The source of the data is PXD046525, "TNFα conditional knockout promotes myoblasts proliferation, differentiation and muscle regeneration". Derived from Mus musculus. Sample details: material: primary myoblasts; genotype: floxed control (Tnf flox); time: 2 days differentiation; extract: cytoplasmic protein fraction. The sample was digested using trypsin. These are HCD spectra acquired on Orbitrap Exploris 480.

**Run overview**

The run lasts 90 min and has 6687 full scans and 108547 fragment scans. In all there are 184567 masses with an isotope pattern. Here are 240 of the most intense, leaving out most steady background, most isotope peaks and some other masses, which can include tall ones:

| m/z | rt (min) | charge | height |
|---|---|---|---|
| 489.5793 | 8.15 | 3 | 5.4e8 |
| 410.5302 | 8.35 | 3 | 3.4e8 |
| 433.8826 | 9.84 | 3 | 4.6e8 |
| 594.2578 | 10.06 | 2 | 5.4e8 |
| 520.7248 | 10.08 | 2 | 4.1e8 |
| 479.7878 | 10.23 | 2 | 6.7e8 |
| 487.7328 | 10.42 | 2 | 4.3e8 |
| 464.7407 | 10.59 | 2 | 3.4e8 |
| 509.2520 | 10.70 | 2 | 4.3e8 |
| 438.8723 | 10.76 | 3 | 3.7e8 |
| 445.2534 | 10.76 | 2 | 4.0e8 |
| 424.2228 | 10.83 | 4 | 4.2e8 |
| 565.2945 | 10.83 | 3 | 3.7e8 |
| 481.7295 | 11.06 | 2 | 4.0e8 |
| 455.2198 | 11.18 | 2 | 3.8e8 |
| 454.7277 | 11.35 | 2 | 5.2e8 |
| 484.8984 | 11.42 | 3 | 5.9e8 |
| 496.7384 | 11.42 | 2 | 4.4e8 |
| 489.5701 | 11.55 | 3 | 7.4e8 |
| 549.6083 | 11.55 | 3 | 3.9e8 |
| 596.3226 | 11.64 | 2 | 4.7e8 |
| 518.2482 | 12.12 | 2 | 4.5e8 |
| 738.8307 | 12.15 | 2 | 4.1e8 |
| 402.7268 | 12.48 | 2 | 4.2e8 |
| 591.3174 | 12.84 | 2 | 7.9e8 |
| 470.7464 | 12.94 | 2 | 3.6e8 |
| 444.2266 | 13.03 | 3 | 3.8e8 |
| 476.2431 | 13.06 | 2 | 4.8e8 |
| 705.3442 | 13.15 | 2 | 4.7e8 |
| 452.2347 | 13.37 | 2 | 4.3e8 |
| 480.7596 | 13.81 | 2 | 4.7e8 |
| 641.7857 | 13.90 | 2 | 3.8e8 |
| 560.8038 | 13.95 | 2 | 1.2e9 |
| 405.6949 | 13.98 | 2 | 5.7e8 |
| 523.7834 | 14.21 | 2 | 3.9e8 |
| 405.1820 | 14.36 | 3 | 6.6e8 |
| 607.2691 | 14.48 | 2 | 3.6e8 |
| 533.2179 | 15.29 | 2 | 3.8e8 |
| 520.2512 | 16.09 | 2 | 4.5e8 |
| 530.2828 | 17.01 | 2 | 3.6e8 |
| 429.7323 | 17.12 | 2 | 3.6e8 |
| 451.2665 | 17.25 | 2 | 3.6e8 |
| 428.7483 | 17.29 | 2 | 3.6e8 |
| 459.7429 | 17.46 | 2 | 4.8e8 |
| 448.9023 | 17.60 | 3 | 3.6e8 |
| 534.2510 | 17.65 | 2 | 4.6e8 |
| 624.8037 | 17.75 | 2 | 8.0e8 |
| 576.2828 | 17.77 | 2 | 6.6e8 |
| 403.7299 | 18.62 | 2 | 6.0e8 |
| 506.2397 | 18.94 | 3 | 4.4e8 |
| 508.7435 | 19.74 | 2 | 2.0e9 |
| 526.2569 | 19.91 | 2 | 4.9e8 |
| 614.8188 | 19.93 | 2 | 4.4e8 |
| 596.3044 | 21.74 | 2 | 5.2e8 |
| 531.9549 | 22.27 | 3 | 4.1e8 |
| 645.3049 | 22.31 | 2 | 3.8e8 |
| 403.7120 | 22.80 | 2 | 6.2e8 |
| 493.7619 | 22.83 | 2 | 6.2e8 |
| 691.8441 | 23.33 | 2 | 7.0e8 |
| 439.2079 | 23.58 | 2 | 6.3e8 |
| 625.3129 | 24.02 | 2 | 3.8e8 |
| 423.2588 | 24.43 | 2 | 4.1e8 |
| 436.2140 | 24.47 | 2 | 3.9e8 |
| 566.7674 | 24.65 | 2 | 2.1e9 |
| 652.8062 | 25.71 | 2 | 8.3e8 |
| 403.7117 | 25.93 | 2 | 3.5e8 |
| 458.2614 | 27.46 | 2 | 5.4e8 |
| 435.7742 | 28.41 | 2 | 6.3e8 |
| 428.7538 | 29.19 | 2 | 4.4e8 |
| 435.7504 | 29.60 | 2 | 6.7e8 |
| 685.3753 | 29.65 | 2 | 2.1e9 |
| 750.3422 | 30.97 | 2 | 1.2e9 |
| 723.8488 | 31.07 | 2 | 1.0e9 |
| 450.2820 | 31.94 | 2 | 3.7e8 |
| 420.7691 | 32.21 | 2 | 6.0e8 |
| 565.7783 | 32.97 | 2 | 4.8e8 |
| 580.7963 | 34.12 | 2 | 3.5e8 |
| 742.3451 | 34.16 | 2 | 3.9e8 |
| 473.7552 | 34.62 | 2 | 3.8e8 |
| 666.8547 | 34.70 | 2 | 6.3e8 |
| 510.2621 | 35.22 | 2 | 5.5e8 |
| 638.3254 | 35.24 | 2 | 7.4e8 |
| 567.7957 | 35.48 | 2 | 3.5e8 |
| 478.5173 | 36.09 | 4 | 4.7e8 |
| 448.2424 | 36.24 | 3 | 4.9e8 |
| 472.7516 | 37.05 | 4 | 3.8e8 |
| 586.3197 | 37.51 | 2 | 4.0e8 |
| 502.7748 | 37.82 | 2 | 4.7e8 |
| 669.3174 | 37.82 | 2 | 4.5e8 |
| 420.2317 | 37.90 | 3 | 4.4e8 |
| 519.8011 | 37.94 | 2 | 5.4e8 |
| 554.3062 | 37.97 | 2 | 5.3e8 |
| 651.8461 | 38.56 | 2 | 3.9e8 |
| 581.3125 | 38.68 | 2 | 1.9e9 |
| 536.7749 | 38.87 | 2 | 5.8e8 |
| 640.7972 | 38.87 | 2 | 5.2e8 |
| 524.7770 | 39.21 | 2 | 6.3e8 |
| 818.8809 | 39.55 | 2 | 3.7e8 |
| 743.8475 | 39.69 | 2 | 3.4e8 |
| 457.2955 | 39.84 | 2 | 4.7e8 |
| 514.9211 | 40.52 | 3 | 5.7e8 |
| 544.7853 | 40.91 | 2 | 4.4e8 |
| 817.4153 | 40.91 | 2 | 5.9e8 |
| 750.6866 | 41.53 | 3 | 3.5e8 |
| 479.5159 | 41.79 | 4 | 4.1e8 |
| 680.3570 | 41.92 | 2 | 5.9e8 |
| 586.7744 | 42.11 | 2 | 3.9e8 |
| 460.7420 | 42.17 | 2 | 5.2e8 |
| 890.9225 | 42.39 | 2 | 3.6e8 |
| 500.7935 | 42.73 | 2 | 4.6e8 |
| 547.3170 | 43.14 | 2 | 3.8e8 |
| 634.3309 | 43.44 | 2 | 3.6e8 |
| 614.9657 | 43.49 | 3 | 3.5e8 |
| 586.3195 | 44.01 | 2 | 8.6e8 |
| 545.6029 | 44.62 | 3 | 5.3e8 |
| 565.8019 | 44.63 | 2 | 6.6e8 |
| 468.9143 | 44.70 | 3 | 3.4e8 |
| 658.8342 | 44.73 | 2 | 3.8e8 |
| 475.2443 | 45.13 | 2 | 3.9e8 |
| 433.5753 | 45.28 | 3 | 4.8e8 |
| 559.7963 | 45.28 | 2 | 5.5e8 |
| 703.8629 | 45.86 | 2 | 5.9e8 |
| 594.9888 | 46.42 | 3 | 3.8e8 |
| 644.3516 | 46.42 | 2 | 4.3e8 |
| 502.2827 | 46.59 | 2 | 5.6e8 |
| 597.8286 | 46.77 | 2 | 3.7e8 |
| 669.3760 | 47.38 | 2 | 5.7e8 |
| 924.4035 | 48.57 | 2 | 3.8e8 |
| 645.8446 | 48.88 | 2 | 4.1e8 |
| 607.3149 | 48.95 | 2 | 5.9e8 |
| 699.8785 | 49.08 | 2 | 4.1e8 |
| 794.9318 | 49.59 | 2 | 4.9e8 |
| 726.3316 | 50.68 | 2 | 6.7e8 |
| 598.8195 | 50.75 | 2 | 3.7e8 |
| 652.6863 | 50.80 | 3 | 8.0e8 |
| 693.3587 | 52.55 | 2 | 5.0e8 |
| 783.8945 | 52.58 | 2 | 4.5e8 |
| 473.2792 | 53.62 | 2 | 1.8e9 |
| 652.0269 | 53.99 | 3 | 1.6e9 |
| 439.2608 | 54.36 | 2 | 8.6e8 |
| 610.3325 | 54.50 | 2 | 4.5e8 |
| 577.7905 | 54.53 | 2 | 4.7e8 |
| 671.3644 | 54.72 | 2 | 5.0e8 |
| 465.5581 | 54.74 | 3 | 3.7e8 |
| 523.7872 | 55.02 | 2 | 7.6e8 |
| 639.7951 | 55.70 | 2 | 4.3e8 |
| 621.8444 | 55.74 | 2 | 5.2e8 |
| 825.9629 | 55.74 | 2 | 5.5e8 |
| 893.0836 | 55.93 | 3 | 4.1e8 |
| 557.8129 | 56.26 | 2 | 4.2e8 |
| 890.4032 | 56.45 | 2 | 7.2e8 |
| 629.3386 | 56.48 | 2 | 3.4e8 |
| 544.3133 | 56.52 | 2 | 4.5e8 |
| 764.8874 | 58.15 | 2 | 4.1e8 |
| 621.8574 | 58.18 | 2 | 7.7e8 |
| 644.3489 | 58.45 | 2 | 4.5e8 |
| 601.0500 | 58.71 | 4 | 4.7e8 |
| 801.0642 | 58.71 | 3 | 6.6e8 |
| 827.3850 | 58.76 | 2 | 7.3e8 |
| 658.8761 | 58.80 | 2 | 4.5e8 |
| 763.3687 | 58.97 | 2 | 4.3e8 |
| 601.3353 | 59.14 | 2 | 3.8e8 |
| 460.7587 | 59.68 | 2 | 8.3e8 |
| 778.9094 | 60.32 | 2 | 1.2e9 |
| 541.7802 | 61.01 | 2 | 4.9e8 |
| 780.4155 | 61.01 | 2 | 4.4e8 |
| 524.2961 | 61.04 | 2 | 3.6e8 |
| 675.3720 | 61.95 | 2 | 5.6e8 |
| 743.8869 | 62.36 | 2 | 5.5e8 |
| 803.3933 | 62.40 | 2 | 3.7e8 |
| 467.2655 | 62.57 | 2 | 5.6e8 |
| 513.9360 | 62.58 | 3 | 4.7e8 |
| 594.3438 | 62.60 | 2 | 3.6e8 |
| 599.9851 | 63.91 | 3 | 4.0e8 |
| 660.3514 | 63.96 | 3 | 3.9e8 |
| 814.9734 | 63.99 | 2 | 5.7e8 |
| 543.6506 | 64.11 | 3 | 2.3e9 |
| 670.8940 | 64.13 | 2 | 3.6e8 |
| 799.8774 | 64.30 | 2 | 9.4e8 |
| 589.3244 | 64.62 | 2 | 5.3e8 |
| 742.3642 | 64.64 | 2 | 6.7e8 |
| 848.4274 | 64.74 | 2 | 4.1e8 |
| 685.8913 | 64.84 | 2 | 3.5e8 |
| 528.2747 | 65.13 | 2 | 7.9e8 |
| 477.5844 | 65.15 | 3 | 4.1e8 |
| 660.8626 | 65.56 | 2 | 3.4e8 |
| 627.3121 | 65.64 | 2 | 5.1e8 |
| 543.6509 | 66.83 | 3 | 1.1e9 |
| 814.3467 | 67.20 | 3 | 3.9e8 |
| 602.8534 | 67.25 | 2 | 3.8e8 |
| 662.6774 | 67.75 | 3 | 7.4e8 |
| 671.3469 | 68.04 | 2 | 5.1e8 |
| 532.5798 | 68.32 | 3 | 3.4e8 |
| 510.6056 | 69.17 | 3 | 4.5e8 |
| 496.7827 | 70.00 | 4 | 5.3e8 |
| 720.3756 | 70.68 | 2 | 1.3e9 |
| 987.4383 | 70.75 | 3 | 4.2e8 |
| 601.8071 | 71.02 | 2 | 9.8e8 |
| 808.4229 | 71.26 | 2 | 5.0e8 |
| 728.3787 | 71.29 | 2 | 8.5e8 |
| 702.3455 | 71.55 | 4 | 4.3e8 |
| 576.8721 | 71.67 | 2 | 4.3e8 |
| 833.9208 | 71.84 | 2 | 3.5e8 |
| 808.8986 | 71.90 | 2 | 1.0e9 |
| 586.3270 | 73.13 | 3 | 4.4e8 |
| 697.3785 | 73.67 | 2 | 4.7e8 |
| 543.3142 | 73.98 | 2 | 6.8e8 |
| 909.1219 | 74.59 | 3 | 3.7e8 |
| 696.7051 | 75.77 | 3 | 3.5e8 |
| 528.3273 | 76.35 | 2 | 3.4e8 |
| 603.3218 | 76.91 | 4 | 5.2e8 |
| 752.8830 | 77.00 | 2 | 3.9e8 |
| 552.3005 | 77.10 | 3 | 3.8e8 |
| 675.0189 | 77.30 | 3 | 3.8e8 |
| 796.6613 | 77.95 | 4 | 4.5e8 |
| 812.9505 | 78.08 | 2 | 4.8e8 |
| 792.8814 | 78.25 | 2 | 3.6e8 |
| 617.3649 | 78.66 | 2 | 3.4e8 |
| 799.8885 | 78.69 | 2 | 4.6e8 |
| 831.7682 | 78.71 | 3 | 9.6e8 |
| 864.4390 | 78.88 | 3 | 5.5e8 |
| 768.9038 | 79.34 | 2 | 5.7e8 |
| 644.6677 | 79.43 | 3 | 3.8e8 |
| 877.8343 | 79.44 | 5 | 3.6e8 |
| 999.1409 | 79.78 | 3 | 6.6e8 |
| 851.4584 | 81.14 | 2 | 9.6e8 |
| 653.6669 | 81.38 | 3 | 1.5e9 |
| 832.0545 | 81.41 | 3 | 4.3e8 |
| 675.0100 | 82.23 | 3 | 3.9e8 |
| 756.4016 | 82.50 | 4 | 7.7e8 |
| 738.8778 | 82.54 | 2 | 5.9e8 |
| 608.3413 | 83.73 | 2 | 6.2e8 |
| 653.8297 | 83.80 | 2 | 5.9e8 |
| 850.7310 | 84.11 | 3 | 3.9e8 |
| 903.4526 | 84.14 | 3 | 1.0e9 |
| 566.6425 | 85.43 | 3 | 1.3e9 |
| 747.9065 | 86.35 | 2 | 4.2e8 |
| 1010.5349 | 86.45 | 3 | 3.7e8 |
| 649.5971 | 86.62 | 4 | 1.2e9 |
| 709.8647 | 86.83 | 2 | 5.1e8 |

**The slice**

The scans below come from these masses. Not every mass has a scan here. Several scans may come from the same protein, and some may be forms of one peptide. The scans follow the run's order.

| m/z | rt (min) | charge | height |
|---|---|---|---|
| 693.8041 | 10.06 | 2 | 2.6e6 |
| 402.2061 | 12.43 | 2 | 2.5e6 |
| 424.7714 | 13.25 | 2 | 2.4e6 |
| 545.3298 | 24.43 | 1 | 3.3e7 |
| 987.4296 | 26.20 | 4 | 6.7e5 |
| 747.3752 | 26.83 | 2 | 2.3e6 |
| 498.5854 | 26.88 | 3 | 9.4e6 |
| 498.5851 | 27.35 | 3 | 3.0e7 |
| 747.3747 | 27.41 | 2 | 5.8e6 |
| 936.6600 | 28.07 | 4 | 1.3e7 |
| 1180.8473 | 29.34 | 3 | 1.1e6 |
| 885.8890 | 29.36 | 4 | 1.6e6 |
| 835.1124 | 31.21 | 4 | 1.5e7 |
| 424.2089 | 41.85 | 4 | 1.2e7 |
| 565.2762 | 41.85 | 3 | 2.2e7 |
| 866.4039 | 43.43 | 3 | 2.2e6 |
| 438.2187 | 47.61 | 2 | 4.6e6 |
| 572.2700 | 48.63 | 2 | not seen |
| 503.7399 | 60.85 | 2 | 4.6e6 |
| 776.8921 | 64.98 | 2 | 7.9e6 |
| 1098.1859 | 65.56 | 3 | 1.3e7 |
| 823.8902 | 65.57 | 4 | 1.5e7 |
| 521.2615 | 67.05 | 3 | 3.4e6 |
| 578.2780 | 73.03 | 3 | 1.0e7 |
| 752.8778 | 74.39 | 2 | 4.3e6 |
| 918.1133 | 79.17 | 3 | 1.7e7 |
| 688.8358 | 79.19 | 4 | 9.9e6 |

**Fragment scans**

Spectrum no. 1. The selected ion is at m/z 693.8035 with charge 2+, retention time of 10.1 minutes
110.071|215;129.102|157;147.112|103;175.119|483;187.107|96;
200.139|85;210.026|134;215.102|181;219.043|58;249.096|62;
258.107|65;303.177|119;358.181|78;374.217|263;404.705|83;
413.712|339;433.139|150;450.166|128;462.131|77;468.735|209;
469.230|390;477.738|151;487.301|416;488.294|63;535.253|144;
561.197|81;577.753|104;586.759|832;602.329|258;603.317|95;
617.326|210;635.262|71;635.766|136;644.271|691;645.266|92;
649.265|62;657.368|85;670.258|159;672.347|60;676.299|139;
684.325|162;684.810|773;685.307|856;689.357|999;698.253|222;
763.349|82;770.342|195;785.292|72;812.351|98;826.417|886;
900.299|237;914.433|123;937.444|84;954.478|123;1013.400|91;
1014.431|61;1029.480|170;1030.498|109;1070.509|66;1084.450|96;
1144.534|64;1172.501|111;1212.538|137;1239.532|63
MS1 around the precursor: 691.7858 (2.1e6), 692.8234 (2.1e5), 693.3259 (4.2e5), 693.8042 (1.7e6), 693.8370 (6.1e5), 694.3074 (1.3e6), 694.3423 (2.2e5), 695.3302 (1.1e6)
Assignment: VDCDQHSDIAQR
Reliability: 0.90
Other possibilities: none
Protein: Endoplasmic reticulum resident protein 44 (Erp44, Q9D1Q6)
Peak annotations: 110.071 (imm(H)); 175.119 (y1); 187.107 (a2); 215.102 (b2); 219.043 (int DC); 303.177 (y2); 374.217 (y3); 404.705 (y7-H2O(2+)); 413.712 (y7(2+)); 433.139 (b4); 462.131 (int DCDQ); 468.735 (y8-H2O(2+)); 469.230 (y8-NH3(2+)); 477.738 (y8(2+)); 487.301 (y4); 535.253 (y9(2+)); 561.197 (b5); 577.753 (y10-H2O(2+)); 586.759 (y10(2+)); 602.329 (y5); 635.262 (y11-H2O(2+)); 635.766 (y11-NH3(2+)); 644.271 (y11(2+)); 670.258 (a6); 684.810 (p-H2O(2+)); 685.307 (p-H2O(2+) iso1); 689.357 (y6); 698.253 (b6); 785.292 (b7); 826.417 (y7); 937.444 (y8-NH3); 954.478 (y8); 1013.400 (b9); 1084.450 (b10); 1172.501 (y10)

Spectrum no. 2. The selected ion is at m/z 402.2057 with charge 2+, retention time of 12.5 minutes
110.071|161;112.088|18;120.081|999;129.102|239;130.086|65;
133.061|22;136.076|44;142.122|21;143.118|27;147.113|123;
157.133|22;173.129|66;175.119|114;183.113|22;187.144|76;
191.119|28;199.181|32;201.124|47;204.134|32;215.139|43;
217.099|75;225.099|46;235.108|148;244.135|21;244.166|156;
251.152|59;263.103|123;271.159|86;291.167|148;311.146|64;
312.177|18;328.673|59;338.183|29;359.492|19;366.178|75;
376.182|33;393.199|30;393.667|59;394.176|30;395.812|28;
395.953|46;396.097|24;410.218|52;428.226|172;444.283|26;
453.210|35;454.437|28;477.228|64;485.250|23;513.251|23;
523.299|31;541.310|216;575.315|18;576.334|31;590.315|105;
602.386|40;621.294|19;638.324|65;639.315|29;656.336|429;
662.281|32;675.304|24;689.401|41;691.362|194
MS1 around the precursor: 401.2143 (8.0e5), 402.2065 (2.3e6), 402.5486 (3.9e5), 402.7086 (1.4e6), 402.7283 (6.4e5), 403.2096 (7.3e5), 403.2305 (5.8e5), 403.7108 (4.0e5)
Assignment: FDLHSGK
Reliability: 0.99
Other possibilities: none
Protein: Endoplasmic reticulum resident protein 44 (Erp44, Q9D1Q6)
Peak annotations: 110.071 (imm(H)); 120.081 (imm(F)); 129.102 (y1-H2O); 130.086 (y1-NH3); 147.113 (y1); 204.134 (y2); 225.099 (int HS); 235.108 (a2); 251.152 (int LH); 263.103 (b2); 271.159 (y5(2+)); 291.167 (y3); 328.673 (y6(2+)); 338.183 (int LHS); 366.178 (int DLH); 393.199 (p-H2O(2+)); 410.218 (y4-H2O); 428.226 (y4); 453.210 (int DLHS); 485.250 (a4); 513.251 (b4); 523.299 (y5-H2O); 541.310 (y5); 638.324 (y6-H2O); 639.315 (y6-NH3); 656.336 (y6)

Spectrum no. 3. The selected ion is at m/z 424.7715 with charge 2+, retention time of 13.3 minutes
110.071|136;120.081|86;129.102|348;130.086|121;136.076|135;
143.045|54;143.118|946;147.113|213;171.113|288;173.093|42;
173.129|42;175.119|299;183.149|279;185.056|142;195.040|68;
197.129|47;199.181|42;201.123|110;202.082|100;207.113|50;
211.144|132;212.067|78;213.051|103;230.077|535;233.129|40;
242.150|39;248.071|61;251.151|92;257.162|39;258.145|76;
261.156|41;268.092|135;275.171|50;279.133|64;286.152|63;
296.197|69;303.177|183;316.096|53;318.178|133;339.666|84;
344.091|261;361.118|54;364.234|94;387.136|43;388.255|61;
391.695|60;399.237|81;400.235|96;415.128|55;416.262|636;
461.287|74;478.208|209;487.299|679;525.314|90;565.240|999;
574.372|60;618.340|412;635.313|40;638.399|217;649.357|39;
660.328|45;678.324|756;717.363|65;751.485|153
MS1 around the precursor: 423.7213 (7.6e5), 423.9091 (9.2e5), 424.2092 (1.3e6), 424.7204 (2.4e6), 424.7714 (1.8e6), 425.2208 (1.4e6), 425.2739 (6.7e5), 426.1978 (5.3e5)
Assignment: PLLHIQK
Reliability: 0.95
Other possibilities: none
Protein: Endoplasmic reticulum resident protein 44 (Erp44, Q9D1Q6)
Peak annotations: 110.071 (imm(H)); 129.102 (y1-H2O); 130.086 (y1-NH3); 147.113 (y1); 183.149 (a2); 211.144 (b2); 257.162 (y2-H2O); 258.145 (y2-NH3); 275.171 (y2); 364.234 (int LLH); 388.255 (y3); 416.262 (p-NH3(2+)); 461.287 (b4); 525.314 (y4); 574.372 (b5); 638.399 (y5); 751.485 (y6)

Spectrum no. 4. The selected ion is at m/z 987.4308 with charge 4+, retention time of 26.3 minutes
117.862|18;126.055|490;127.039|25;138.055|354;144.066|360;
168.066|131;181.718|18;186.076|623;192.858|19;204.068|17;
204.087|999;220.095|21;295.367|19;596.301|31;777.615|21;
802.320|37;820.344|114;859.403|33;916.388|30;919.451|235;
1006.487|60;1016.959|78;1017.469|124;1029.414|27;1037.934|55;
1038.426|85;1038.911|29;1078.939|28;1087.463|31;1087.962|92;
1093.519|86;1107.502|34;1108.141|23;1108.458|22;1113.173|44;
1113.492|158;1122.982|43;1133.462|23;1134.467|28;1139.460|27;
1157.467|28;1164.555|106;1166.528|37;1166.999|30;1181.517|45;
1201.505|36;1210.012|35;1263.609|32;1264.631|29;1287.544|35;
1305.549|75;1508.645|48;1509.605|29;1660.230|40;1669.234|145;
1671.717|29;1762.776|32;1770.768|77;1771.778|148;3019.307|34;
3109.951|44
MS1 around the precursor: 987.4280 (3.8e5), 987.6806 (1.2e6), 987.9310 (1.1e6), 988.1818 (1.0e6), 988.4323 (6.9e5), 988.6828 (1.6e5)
Assignment: unknown

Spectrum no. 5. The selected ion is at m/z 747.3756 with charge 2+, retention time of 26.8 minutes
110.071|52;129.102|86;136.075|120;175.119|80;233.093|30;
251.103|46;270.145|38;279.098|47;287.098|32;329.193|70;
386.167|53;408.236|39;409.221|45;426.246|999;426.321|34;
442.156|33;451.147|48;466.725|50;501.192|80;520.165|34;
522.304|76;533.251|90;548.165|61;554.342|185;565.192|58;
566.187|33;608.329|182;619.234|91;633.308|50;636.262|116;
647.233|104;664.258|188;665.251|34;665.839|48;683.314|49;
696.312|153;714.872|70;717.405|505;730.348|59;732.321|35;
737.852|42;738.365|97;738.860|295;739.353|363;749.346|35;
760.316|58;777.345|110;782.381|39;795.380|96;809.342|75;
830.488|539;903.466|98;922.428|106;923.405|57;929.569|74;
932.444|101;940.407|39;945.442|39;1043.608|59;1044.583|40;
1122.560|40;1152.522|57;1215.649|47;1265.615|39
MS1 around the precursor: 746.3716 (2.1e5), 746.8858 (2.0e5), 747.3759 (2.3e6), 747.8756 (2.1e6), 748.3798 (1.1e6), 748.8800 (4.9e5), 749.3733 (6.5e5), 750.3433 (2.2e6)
Assignment: YN[Deamidated]GDNVIYKPPGR
Reliability: 0.99
Other possibilities: none
Protein: Endoplasmic reticulum resident protein 44 (Erp44, Q9D1Q6)
Peak annotations: 136.075 (imm(Y)); 175.119 (y1); 251.103 (a2); 279.098 (b2); 287.098 (int GDN); 329.193 (y3); 386.167 (int GDNV); 408.236 (y4-H2O); 409.221 (y4-NH3); 426.246 (y4); 451.147 (b4); 522.304 (y9(2+)); 548.165 (b5-NH3); 554.342 (y5); 565.192 (b5); 608.329 (y11(2+)); 636.262 (a6); 647.233 (b6-NH3); 664.258 (b6); 665.839 (y12(2+)); 717.405 (y6); 738.365 (p-H2O(2+)); 738.860 (p-NH3(2+)); 749.346 (a7); 760.316 (b7-NH3); 777.345 (b7); 830.488 (y7); 940.407 (b8); 1043.608 (y9); 1215.649 (y11)

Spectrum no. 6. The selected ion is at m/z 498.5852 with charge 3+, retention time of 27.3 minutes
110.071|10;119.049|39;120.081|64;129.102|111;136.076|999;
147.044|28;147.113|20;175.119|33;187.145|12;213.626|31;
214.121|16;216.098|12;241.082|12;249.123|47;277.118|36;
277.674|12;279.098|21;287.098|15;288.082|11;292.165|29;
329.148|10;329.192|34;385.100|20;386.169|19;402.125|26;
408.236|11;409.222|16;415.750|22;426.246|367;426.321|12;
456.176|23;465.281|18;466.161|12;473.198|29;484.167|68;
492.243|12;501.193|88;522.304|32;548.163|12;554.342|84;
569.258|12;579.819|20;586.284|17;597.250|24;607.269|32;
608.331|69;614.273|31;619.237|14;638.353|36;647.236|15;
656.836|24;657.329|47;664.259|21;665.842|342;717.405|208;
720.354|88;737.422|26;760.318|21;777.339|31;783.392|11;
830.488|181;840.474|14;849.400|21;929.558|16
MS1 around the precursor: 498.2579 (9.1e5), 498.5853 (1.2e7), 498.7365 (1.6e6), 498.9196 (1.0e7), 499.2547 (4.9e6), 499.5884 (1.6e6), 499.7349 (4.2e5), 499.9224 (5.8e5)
Same neutral mass as scan 5, at another charge and at about the same time. Recurring here: scan 5's y3, y4, y5, y6, y7, y9(2+), y11(2+) and y12(2+).
Assignment: YN[Deamidated]GDNVIYKPPGR
Reliability: 0.99
Other possibilities: none
Protein: Endoplasmic reticulum resident protein 44 (Erp44, Q9D1Q6)
Peak annotations: 136.076 (imm(Y)); 175.119 (y1); 213.626 (y4(2+)); 277.674 (y5(2+)); 279.098 (b2); 287.098 (int GDN); 288.082 (int N[Deamidated]GD); 292.165 (int YK); 329.148 (int DNV); 329.192 (y3); 386.169 (int GDNV); 402.125 (int N[Deamidated]GDN); 408.236 (y4-H2O); 409.222 (y4-NH3); 415.750 (y7(2+)); 426.246 (y4); 465.281 (y8(2+)); 522.304 (y9(2+)); 548.163 (b5-NH3); 554.342 (y5); 579.819 (y10(2+)); 608.331 (y11(2+)); 647.236 (b6-NH3); 656.836 (y12-H2O(2+)); 657.329 (y12-NH3(2+)); 664.259 (b6); 665.842 (y12(2+)); 717.405 (y6); 760.318 (b7-NH3); 777.339 (b7); 830.488 (y7); 929.558 (y8)

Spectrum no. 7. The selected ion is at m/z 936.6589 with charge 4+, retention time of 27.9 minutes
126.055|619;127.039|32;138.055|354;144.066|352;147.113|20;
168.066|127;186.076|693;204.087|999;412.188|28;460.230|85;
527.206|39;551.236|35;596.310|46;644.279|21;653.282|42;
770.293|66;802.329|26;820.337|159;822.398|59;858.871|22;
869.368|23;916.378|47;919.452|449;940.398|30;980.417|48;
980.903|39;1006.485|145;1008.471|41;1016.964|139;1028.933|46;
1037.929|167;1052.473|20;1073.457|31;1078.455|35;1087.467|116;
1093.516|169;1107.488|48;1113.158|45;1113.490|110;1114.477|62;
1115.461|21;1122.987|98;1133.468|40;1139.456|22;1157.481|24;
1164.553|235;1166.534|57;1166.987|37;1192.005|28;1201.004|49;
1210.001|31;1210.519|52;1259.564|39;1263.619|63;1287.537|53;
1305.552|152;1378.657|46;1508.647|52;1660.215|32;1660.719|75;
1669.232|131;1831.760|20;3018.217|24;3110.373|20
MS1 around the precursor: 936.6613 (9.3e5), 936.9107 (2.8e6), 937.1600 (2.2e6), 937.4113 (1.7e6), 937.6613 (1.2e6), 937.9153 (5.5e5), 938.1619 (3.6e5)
Assignment: EFHHGPDPTDTAPGEQDQDVASSPPESSFQK plus O-linked sugar of composition HexNAc2 (+406.159 Da), site not determined
Reliability: 0.90
Other possibilities: none
Protein: Endoplasmic reticulum resident protein 44 (Erp44, Q9D1Q6)
Peak annotations: 138.055 (ox HexNAc fragment); 144.066 (ox HexNAc fragment); 147.113 (y1); 168.066 (ox HexNAc-2H2O); 186.076 (ox HexNAc-H2O); 204.087 (ox HexNAc); 460.230 (y8(2+)); 551.236 (b4); 596.310 (y5); 644.279 (b12-H2O(2+)); 653.282 (b12(2+)); 802.329 (b7-H2O); 820.337 (b7); 822.398 (y7); 858.871 (b16(2+)); 916.378 (b17(2+)); 919.452 (y8); 980.417 (b18(2+)); 1006.485 (y9); 1016.964 (y19(2+)); 1028.933 (b19-H2O(2+)); 1037.929 (b19(2+)); 1052.473 (y20(2+)); 1078.455 (b20-H2O(2+)); 1087.467 (b20(2+)); 1093.516 (y10); 1113.158 (Y0(3+)); 1113.490 (Y0(3+) iso1); 1114.477 (b21-NH3(2+)); 1115.461 (b10-H2O); 1122.987 (b21(2+)); 1133.468 (b10); 1157.481 (b22-H2O(2+)); 1164.553 (y11); 1201.004 (b23-H2O(2+)); 1210.001 (b23(2+)); 1259.564 (y24(2+)); 1263.619 (y12); 1287.537 (b12-H2O); 1305.552 (b12); 1378.657 (y13); 1669.232 (Y0(2+)); 1831.760 (b17)

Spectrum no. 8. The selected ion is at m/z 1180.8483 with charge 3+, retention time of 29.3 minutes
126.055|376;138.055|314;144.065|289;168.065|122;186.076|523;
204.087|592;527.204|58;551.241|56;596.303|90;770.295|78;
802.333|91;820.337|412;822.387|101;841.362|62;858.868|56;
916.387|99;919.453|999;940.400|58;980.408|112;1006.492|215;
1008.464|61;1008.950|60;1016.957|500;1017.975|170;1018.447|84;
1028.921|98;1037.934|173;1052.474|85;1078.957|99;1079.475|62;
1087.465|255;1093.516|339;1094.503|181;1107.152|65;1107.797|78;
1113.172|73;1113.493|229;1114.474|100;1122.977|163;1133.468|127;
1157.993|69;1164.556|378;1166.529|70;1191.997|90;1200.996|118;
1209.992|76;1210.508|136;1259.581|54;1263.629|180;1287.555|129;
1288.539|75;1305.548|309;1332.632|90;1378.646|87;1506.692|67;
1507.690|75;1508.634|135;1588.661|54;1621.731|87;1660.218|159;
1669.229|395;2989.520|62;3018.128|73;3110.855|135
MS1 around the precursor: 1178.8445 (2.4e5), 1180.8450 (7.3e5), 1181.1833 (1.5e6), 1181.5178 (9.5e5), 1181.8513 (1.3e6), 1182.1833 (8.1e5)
Assignment: EFHHGPDPTDTAPGEQDQDVASSPPESSFQK plus O-linked sugar of composition HexNAc1 (+203.079 Da), site not determined
Reliability: 0.90
Other possibilities: none
Protein: Endoplasmic reticulum resident protein 44 (Erp44, Q9D1Q6)
Peak annotations: 138.055 (ox HexNAc fragment); 144.065 (ox HexNAc fragment); 168.065 (ox HexNAc-2H2O); 186.076 (ox HexNAc-H2O); 204.087 (ox HexNAc); 551.241 (b4); 596.303 (y5); 802.333 (b7-H2O); 820.337 (b7); 822.387 (y7); 858.868 (b16(2+)); 916.387 (b17(2+)); 919.453 (y8); 980.408 (b18(2+)); 1006.492 (y9); 1008.464 (y19-NH3(2+)); 1016.957 (y19(2+)); 1018.447 (b9); 1028.921 (b19-H2O(2+)); 1037.934 (b19(2+)); 1052.474 (y20(2+)); 1078.957 (b20-NH3(2+)); 1087.465 (b20(2+)); 1093.516 (y10); 1094.503 (y21-NH3(2+)); 1113.172 (Y0(3+)); 1114.474 (b21-NH3(2+)); 1122.977 (b21(2+)); 1133.468 (b10); 1157.993 (b22-NH3(2+)); 1164.556 (y11); 1200.996 (b23-H2O(2+)); 1209.992 (b23(2+)); 1259.581 (y24(2+)); 1263.629 (y12); 1287.555 (b12-H2O); 1305.548 (b12); 1378.646 (y13); 1506.692 (y14); 1507.690 (y14 iso1); 1588.661 (b15); 1621.731 (y15); 1669.229 (Y0(2+))

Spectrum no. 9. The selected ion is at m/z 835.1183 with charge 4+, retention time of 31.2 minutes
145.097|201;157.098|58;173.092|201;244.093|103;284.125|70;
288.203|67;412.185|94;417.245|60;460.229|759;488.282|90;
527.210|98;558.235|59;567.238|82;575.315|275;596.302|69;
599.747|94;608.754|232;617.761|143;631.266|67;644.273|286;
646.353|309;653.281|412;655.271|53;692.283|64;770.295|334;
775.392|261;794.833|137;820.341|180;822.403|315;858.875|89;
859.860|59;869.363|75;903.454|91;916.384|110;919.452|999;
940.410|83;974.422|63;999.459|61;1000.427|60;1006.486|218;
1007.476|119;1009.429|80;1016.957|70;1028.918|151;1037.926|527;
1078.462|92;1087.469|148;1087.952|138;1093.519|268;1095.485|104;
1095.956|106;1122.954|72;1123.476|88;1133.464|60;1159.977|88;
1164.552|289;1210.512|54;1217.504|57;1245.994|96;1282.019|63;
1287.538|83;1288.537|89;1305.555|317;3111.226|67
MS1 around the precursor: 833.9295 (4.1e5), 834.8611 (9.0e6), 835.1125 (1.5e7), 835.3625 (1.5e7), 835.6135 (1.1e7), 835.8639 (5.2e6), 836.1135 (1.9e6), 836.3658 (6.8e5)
Assignment: EFHHGPDPTDTAPGEQDQDVASSPPESSFQK
Reliability: 0.90
Other possibilities: none
Protein: Endoplasmic reticulum resident protein 44 (Erp44, Q9D1Q6)
Peak annotations: 145.097 (int TA-CO); 173.092 (int TA); 244.093 (int QD); 284.125 (int PGE); 412.185 (int PGEQ); 460.229 (y8(2+)); 527.210 (int PGEQD); 558.235 (b10-H2O(2+)); 567.238 (b10(2+)); 596.302 (y5); 608.754 (b11-H2O(2+)); 617.761 (b11(2+)); 644.273 (b12-H2O(2+)); 653.281 (b12(2+)); 655.271 (int PGEQDQ); 692.283 (b19(3+)); 794.833 (b15(2+)); 820.341 (b7); 822.403 (y7); 858.875 (b16(2+)); 916.384 (b17(2+)); 919.452 (y8); 1000.427 (b9-H2O); 1006.486 (y9); 1016.957 (y19(2+)); 1028.918 (b19-H2O(2+)); 1037.926 (b19(2+)); 1078.462 (b20-H2O(2+)); 1087.469 (b20(2+)); 1093.519 (y10); 1133.464 (b10); 1164.552 (y11); 1287.538 (b12-H2O); 1288.537 (b12-H2O iso1); 1305.555 (b12)

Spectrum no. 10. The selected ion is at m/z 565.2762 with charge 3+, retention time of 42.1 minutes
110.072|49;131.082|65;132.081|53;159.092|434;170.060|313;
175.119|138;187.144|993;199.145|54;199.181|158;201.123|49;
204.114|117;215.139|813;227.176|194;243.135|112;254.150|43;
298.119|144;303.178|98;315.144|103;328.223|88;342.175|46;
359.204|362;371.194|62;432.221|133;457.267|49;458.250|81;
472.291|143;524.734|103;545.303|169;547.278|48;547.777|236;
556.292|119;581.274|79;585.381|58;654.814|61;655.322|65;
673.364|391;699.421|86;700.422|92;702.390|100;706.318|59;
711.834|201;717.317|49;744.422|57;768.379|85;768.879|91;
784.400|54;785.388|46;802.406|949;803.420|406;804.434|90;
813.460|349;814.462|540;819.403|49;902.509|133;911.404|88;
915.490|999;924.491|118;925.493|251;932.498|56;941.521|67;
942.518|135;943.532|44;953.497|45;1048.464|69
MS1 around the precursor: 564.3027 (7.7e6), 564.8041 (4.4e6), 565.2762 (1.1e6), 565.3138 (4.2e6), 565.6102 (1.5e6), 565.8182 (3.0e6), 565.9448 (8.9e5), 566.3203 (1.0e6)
Assignment: GTINFLHADC[Carbamidomethyl]DKFR
Reliability: 0.90
Other possibilities: none
Protein: Endoplasmic reticulum resident protein 44 (Erp44, Q9D1Q6)
Peak annotations: 110.072 (imm(H)); 131.082 (a2); 175.119 (y1); 254.150 (b3-H2O); 524.734 (y8(2+)); 581.274 (y9(2+)); 654.814 (y10(2+)); 655.322 (y10(2+) iso1); 711.834 (y11(2+)); 768.379 (y12(2+)); 768.879 (y12(2+) iso1); 911.404 (y7); 1048.464 (y8)
Another precursor seems to contribute: TLIEQIEQR (2+, m/z 565.32): 215.139 (b2); 303.178 (y2); 328.223 (b3); 432.221 (y3); 457.267 (b4); 545.303 (y4); 673.364 (y5); 802.406 (y6); 915.490 (y7)

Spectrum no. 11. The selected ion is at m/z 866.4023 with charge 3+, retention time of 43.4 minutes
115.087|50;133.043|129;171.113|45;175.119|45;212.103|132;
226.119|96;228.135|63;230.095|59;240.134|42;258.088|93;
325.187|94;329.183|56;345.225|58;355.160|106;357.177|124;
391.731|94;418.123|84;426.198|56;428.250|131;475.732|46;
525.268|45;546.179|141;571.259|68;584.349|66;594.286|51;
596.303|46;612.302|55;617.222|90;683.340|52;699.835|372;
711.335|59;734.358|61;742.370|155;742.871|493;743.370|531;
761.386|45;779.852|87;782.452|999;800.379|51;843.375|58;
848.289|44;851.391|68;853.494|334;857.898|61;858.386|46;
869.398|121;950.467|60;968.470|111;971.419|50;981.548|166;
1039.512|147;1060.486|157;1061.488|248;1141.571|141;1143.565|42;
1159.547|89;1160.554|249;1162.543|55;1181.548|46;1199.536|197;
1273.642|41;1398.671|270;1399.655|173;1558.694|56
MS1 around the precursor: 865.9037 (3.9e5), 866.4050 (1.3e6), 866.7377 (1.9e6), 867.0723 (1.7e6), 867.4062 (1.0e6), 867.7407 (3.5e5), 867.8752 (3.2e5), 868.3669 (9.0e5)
Assignment: VAGEPAADGTVAC[Carbamidomethyl]PC[Carbamidomethyl]C[Carbamidomethyl]QAPTRPQAL
Reliability: 0.99
Other possibilities: none
Protein: Tripartite motif-containing protein 72 (Trim72, Q1XH17)
Peak annotations: 133.043 (imm(C(cam))); 171.113 (b2); 226.119 (int PQ); 228.135 (b3); 240.134 (int PAA); 329.183 (a4); 355.160 (int AGEP); 357.177 (b4); 391.731 (y7(2+)); 418.123 (int C[Carbamidomethyl]PC[Carbamidomethyl]); 428.250 (y4); 525.268 (b6); 546.179 (int PC[Carbamidomethyl]C[Carbamidomethyl]Q); 584.349 (y5); 596.303 (b7); 617.222 (int PC[Carbamidomethyl]C[Carbamidomethyl]QA); 683.340 (a8); 699.835 (y12(2+)); 711.335 (b8); 779.852 (y13(2+)); 782.452 (y7); 851.391 (b10-H2O); 853.494 (y8); 869.398 (b10); 950.467 (b11-H2O); 968.470 (b11); 981.548 (y9); 1039.512 (b12); 1141.571 (y10); 1199.536 (b13); 1398.671 (y12); 1558.694 (y13)

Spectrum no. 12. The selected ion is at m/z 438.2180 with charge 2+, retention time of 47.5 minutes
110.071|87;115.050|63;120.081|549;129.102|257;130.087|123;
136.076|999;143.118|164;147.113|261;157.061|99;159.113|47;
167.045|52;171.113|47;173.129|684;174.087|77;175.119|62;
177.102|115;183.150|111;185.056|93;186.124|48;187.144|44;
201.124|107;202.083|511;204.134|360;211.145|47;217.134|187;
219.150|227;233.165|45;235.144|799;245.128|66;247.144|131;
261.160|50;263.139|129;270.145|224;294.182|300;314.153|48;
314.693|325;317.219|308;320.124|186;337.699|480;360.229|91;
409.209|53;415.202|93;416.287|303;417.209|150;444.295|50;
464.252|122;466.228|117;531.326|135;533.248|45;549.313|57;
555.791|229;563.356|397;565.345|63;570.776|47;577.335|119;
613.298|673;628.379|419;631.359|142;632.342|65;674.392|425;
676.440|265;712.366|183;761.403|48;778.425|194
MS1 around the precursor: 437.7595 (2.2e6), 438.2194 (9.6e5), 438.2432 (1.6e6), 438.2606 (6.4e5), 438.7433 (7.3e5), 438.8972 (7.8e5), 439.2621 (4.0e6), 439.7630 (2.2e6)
Assignment: YVFGDFK
Reliability: 0.99
Other possibilities: none
Protein: Endoplasmic reticulum resident protein 44 (Erp44, Q9D1Q6)
Peak annotations: 120.081 (imm(F)); 129.102 (y1-H2O); 130.087 (y1-NH3); 136.076 (imm(Y)); 147.113 (y1); 235.144 (a2); 245.128 (b2-H2O); 263.139 (b2); 294.182 (y2); 320.124 (int FGD); 409.209 (y3); 466.228 (y4); 613.298 (y5); 712.366 (y6)

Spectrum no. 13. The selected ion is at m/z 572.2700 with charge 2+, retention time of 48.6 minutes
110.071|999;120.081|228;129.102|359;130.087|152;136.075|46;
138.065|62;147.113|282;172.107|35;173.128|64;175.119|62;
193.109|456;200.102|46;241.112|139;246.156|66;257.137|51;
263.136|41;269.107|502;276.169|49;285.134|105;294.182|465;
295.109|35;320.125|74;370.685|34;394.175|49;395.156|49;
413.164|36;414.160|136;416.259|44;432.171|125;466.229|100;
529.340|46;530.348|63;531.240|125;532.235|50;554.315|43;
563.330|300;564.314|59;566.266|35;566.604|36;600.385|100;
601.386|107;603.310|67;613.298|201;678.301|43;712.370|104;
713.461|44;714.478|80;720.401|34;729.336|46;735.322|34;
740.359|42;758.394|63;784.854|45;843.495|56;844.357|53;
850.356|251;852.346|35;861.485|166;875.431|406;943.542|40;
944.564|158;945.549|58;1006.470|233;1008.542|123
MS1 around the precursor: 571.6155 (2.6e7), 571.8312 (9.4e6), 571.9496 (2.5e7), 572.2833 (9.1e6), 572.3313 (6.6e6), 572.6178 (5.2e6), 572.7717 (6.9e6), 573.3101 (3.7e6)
Relative to scan 12, this peptide measures about 268.10 Da heavier. The peaks in common include scan 12's y1, y2, y4, y5 and y6. Shifted by that mass: that scan's b2 to 531.240 (b4 here).
Assignment: HMYVFGDFK
Reliability: 0.99
Other possibilities: none
Protein: Endoplasmic reticulum resident protein 44 (Erp44, Q9D1Q6)
Peak annotations: 110.071 (imm(H)); 120.081 (imm(F)); 129.102 (y1-H2O); 130.087 (y1-NH3); 136.075 (imm(Y)); 147.113 (y1); 241.112 (a2); 269.107 (b2); 276.169 (y2-H2O); 294.182 (y2); 295.109 (int MY); 320.125 (int FGD); 414.160 (b3-H2O); 432.171 (b3); 466.229 (y4); 531.240 (b4); 613.298 (y5); 678.301 (b5); 712.370 (y6); 735.322 (b6); 850.356 (b7); 875.431 (y7); 1006.470 (y8)

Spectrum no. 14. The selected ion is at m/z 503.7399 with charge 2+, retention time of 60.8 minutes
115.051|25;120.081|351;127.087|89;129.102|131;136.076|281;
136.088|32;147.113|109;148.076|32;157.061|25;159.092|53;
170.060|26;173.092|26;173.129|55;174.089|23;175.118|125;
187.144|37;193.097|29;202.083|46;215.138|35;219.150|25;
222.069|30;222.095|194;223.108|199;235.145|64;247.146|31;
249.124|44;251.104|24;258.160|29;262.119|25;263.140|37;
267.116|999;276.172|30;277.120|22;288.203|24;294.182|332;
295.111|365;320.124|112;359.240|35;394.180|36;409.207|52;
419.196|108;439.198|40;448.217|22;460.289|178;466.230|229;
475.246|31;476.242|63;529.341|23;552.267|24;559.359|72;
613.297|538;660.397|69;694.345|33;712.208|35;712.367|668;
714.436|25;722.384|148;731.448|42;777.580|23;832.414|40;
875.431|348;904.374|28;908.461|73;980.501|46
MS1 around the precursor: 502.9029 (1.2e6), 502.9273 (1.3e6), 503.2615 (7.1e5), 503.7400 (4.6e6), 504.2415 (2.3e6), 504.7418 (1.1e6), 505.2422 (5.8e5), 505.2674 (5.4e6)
Relative to scan 12, the neutral mass is about 131.04 Da heavier. Shared peaks include scan 12's y1, y2, y3, y4, y5 and y6. Moved by the same mass: scan 12's b2 to 394.180 (b3 here).
Assignment: MYVFGDFK
Reliability: 0.99
Other possibilities: none
Protein: Endoplasmic reticulum resident protein 44 (Erp44, Q9D1Q6)
Peak annotations: 120.081 (imm(F)); 129.102 (y1-H2O); 136.076 (imm(Y)); 147.113 (y1); 219.150 (int VF-CO); 235.145 (int YV-CO); 247.146 (int VF); 263.140 (int YV); 267.116 (a2); 276.172 (y2-H2O); 294.182 (y2); 295.111 (b2); 320.124 (int FGD); 394.180 (b3); 409.207 (y3); 419.196 (int VFGD); 448.217 (y4-H2O); 466.230 (y4); 613.297 (y5); 712.367 (y6); 875.431 (y7)

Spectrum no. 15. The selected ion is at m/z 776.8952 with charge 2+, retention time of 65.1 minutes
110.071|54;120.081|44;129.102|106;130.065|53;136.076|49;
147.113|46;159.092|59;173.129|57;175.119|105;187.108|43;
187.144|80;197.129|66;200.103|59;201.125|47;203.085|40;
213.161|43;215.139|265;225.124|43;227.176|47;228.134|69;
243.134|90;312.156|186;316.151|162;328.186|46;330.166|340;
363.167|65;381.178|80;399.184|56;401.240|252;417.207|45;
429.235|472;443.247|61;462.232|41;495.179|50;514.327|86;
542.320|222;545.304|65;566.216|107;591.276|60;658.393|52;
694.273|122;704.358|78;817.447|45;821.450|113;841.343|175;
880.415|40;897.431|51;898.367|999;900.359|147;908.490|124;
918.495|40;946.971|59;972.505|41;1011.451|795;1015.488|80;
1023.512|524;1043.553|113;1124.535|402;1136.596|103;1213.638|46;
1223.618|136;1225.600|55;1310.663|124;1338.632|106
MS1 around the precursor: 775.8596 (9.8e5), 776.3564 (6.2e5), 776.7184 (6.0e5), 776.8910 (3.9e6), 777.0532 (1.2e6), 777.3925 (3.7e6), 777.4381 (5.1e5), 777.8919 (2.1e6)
Assignment: ELSSLN[Deamidated]SYLEQLR
Reliability: 0.99
Other possibilities: none
Protein: Tripartite motif-containing protein 72 (Trim72, Q1XH17)
Peak annotations: 136.076 (imm(Y)); 175.119 (y1); 215.139 (a2); 225.124 (b2-H2O); 243.134 (b2); 312.156 (b3-H2O); 316.151 (int SLN[Deamidated]); 330.166 (b3); 399.184 (b4-H2O); 401.240 (int LSSL); 545.304 (y4); 658.393 (y5); 821.450 (y6); 908.490 (y7); 1023.512 (y8); 1136.596 (y9); 1223.618 (y10); 1310.663 (y11)

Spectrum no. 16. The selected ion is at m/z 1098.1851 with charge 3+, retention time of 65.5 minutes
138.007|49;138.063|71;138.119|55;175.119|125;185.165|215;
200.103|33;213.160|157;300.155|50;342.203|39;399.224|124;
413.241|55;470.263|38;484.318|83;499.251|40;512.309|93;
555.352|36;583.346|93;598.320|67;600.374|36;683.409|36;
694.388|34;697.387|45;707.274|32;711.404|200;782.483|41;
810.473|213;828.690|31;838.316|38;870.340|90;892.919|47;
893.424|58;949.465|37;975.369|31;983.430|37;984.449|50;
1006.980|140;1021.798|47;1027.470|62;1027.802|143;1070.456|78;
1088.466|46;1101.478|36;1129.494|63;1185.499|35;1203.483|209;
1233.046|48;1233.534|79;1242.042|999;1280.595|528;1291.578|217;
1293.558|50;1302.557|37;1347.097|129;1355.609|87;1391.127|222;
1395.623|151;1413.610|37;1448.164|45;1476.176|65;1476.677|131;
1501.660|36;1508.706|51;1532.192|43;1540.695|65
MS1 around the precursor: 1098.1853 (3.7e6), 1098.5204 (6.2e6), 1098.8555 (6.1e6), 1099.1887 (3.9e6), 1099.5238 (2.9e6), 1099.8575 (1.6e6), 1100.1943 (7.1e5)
Assignment: LVEGLAQVPQGHC[Carbamidomethyl]EEHLDPLSIYC[Carbamidomethyl]EQDR
Reliability: 0.99
Other possibilities: none
Protein: Tripartite motif-containing protein 72 (Trim72, Q1XH17)
Peak annotations: 175.119 (y1); 185.165 (a2); 200.103 (int AQ); 213.160 (b2); 300.155 (int EGL); 342.203 (b3); 399.224 (b4); 512.309 (b5); 555.352 (a6); 583.346 (b6); 683.409 (a7); 707.274 (y5); 711.404 (b7); 782.483 (a8); 810.473 (b8); 870.340 (y6); 892.919 (b16(2+)); 893.424 (b16(2+) iso1); 949.465 (b17(2+)); 983.430 (y7); 984.449 (y25(3+)); 1006.980 (b18(2+)); 1027.470 (y26(3+)); 1027.802 (y26(3+) iso1); 1070.456 (y8); 1129.494 (y18(2+)); 1233.046 (y20-H2O(2+)); 1233.534 (y20-NH3(2+)); 1242.042 (y20(2+)); 1280.595 (y10); 1291.578 (y21(2+)); 1347.097 (y22-NH3(2+)); 1355.609 (y22(2+)); 1391.127 (y23(2+)); 1395.623 (y11); 1476.176 (y25(2+)); 1476.677 (y25(2+) iso1); 1508.706 (y12); 1532.192 (y26-NH3(2+)); 1540.695 (y26(2+))

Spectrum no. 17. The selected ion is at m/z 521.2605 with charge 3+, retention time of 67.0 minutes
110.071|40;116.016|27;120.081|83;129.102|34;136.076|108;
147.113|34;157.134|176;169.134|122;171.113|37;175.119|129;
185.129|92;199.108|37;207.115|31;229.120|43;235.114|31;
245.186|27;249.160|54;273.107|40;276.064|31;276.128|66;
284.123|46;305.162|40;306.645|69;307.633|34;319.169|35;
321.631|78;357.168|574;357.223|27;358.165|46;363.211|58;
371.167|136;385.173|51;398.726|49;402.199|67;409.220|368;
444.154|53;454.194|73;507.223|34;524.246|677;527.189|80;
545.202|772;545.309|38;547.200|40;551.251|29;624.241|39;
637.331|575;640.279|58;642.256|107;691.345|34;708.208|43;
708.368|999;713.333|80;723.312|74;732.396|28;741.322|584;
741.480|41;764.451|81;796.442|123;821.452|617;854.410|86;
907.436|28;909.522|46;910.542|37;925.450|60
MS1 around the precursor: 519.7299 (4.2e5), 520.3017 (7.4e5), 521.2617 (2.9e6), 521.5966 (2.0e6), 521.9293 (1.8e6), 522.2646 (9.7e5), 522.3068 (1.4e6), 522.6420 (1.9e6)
Assignment: TPADC[Carbamidomethyl]PVIAIDSFR
Reliability: 0.95
Other possibilities: none
Protein: Endoplasmic reticulum resident protein 44 (Erp44, Q9D1Q6)
Peak annotations: 120.081 (imm(F)); 157.134 (int IA-CO); 171.113 (a2); 175.119 (y1); 185.129 (int IA); 199.108 (b2); 229.120 (int ID); 276.064 (int DC[Carbamidomethyl]); 284.123 (int PAD); 305.162 (y2-NH3); 319.169 (y5(2+)); 385.173 (b4); 409.220 (y3); 444.154 (int PADC[Carbamidomethyl]); 507.223 (y4-NH3); 524.246 (y4); 527.189 (b5-H2O); 545.202 (b5); 624.241 (b6-H2O); 637.331 (y5); 640.279 (int PADC[Carbamidomethyl]PV); 642.256 (b6); 691.345 (y6-NH3); 708.368 (y6); 713.333 (a7); 723.312 (b7-H2O); 741.322 (b7); 821.452 (y7); 854.410 (b8); 907.436 (b9-H2O); 925.450 (b9)

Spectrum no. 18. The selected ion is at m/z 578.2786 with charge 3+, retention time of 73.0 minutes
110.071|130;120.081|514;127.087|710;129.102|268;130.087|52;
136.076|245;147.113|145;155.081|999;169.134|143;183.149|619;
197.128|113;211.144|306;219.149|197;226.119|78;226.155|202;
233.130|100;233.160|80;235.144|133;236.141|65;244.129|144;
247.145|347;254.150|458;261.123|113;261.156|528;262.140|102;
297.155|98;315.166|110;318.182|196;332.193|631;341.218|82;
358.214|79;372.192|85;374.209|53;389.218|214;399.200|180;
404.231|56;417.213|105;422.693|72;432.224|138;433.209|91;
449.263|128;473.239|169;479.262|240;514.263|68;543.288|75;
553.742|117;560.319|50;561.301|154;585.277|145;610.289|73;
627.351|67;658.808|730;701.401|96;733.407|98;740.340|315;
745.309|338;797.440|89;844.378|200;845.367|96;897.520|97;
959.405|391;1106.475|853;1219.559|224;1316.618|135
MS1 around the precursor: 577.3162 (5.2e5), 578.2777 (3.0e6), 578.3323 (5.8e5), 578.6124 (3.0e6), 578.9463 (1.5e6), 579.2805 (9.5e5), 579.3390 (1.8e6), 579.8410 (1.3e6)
Assignment: GPVYPIFDVC[Carbamidomethyl]WHDK
Reliability: 0.99
Other possibilities: none
Protein: Tripartite motif-containing protein 72 (Trim72, Q1XH17)
Peak annotations: 110.071 (imm(H)); 120.081 (imm(F)); 127.087 (a2); 129.102 (y1-H2O); 130.087 (y1-NH3); 136.076 (imm(Y)); 147.113 (y1); 155.081 (b2); 169.134 (int PV-CO); 183.149 (int PI-CO); 197.128 (int PV); 211.144 (int PI); 226.155 (a3); 233.130 (int YP-CO); 236.141 (b3-H2O); 244.129 (y2-H2O); 254.150 (b3); 261.123 (int YP); 262.140 (y2); 358.214 (int PIF); 374.209 (int YPI); 389.218 (a4); 399.200 (y3); 417.213 (b4); 422.693 (y6(2+)); 473.239 (int PIFD); 514.263 (b5); 553.742 (y8(2+)); 585.277 (y4); 610.289 (y9(2+)); 627.351 (b6); 658.808 (y10(2+)); 740.340 (y11(2+)); 745.309 (y5); 844.378 (y6); 959.405 (y7); 1106.475 (y8); 1219.559 (y9); 1316.618 (y10)

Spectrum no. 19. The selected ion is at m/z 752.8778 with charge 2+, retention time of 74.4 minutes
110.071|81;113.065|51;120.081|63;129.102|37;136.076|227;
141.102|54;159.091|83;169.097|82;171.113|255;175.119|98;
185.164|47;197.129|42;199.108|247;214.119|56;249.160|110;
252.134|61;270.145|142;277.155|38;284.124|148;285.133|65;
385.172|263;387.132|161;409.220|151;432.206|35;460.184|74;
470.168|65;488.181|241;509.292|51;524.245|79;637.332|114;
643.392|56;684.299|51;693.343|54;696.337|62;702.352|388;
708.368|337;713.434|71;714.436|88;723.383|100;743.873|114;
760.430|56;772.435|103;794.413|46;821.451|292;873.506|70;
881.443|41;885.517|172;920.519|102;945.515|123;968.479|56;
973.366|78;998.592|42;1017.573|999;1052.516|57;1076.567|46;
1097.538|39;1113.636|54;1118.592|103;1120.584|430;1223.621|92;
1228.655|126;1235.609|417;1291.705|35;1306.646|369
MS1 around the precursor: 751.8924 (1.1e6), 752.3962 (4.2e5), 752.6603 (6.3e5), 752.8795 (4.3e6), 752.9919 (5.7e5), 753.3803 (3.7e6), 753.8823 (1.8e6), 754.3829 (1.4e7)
Relative to scan 17, the neutral mass is about 57.02 Da lighter. Recurring here: scan 17's b2, b4, y1, y3, y4, y5, y6 and y7. Shifted by that mass: scan 17's b5 to 488.181, b7 to 684.299.
Assignment: TPADCPVIAIDSFR
Reliability: 0.99
Other possibilities: none
Protein: Endoplasmic reticulum resident protein 44 (Erp44, Q9D1Q6)
Peak annotations: 120.081 (imm(F)); 141.102 (int PA-CO); 169.097 (int PA); 171.113 (a2); 175.119 (y1); 197.129 (int PV); 199.108 (b2); 252.134 (b3-H2O); 270.145 (b3); 284.124 (int PAD); 385.172 (b4); 387.132 (int PADC); 409.220 (y3); 460.184 (a5); 470.168 (b5-H2O); 488.181 (b5); 509.292 (y9(2+)); 524.245 (y4); 637.332 (y5); 684.299 (b7); 693.343 (y13-H2O(2+)); 702.352 (y13(2+)); 708.368 (y6); 743.873 (p-H2O(2+)); 821.451 (y7); 920.519 (y8); 1017.573 (y9); 1120.584 (y10); 1235.609 (y11); 1306.646 (y12)

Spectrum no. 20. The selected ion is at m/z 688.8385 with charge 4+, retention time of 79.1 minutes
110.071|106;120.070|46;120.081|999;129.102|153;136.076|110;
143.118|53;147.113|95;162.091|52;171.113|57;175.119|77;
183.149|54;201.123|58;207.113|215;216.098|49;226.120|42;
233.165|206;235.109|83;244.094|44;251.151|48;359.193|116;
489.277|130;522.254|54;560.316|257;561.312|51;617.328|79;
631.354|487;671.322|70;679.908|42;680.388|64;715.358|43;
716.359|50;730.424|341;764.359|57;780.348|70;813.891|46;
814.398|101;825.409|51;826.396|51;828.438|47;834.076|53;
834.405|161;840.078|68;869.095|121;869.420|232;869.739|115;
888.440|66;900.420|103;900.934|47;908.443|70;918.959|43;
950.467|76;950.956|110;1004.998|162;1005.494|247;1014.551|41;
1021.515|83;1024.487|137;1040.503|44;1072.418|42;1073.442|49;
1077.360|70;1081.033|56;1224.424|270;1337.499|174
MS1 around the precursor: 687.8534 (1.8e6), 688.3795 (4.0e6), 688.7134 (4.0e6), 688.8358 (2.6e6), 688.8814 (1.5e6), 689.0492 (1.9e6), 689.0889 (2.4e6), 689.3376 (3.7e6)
Assignment: FSQMLHPIFEEASDVIKEEYPDK
Reliability: 0.90
Other possibilities: none
Protein: Endoplasmic reticulum resident protein 44 (Erp44, Q9D1Q6)
Peak annotations: 110.071 (imm(H)); 120.081 (imm(F)); 129.102 (y1-H2O); 136.076 (imm(Y)); 147.113 (y1); 207.113 (a2); 235.109 (b2); 359.193 (y3); 522.254 (y4); 671.322 (b11-H2O(2+)); 780.348 (y6); 826.396 (y14(2+)); 840.078 (y21(3+)); 869.095 (y22(3+)); 869.420 (b22(3+)); 908.443 (y7); 1004.998 (y17(2+)); 1005.494 (y17(2+) iso1); 1021.515 (y8)
Another precursor seems to contribute: DDDSNFHMDFIVAASNLR (3+, m/z 689.65): 175.119 (y1); 560.316 (y5); 631.354 (y6); 730.424 (y7); 1077.360 (b9)

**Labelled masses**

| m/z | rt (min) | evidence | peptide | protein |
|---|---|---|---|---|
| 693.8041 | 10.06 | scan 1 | VDCDQHSDIAQR | Erp44 |
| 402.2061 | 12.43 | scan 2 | FDLHSGK | Erp44 |
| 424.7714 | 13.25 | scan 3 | PLLHIQK | Erp44 |
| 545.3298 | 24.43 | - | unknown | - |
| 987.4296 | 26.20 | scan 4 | unknown | - |
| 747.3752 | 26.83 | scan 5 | YN[Deamidated]GDNVIYKPPGR | Erp44 |
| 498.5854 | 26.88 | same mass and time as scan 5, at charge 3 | YN[Deamidated]GDNVIYKPPGR | Erp44 |
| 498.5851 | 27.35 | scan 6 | YN[Deamidated]GDNVIYKPPGR | Erp44 |
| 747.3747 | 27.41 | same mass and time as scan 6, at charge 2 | YN[Deamidated]GDNVIYKPPGR | Erp44 |
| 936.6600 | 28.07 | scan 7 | EFHHGPDPTDTAPGEQDQDVASSPPESSFQK with O-linked sugar of composition HexNAc2 (+406.159 Da) (unlocalised) | Erp44 |
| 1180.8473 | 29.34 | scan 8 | EFHHGPDPTDTAPGEQDQDVASSPPESSFQK with O-linked sugar of composition HexNAc1 (+203.079 Da) (unlocalised) | Erp44 |
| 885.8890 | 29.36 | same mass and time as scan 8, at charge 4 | EFHHGPDPTDTAPGEQDQDVASSPPESSFQK, carrying O-linked sugar of composition HexNAc1 (+203.079 Da) at an undetermined site | Erp44 |
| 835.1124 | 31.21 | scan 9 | EFHHGPDPTDTAPGEQDQDVASSPPESSFQK | Erp44 |
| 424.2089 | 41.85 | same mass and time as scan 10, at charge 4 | GTINFLHADC[Carbamidomethyl]DKFR | Erp44 |
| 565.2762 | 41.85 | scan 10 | GTINFLHADC[Carbamidomethyl]DKFR | Erp44 |
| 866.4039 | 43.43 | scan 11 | VAGEPAADGTVAC[Carbamidomethyl]PC[Carbamidomethyl]C[Carbamidomethyl]QAPTRPQAL | Trim72 |
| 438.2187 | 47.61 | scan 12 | YVFGDFK | Erp44 |
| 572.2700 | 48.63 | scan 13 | HMYVFGDFK | Erp44 |
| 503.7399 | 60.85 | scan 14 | MYVFGDFK | Erp44 |
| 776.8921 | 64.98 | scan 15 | ELSSLN[Deamidated]SYLEQLR | Trim72 |
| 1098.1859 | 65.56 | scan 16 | LVEGLAQVPQGHC[Carbamidomethyl]EEHLDPLSIYC[Carbamidomethyl]EQDR | Trim72 |
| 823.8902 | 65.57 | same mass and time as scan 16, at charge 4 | LVEGLAQVPQGHC[Carbamidomethyl]EEHLDPLSIYC[Carbamidomethyl]EQDR | Trim72 |
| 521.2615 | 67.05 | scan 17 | TPADC[Carbamidomethyl]PVIAIDSFR | Erp44 |
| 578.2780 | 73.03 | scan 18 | GPVYPIFDVC[Carbamidomethyl]WHDK | Trim72 |
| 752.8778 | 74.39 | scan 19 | TPADCPVIAIDSFR | Erp44 |
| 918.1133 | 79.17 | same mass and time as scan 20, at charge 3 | FSQMLHPIFEEASDVIKEEYPDK | Erp44 |
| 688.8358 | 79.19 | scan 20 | FSQMLHPIFEEASDVIKEEYPDK | Erp44 |

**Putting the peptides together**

- Scans 1, 2, 3, 5, 6, 7, 8, 9, 10, 12, 13, 14, 17, 19 and 20: 11 peptides of Endoplasmic reticulum resident protein 44 (Erp44, Q9D1Q6). These scans cover residues 60-82, 90-101, 204-216, 292-305, 307-336, 349-355 and 359-389 of its 406 residues.
- Scans 11, 15, 16 and 18: 4 peptides of Tripartite motif-containing protein 72 (Trim72, Q1XH17). These scans cover residues 41-65, 74-101, 208-220 and 447-460 of its 477 residues.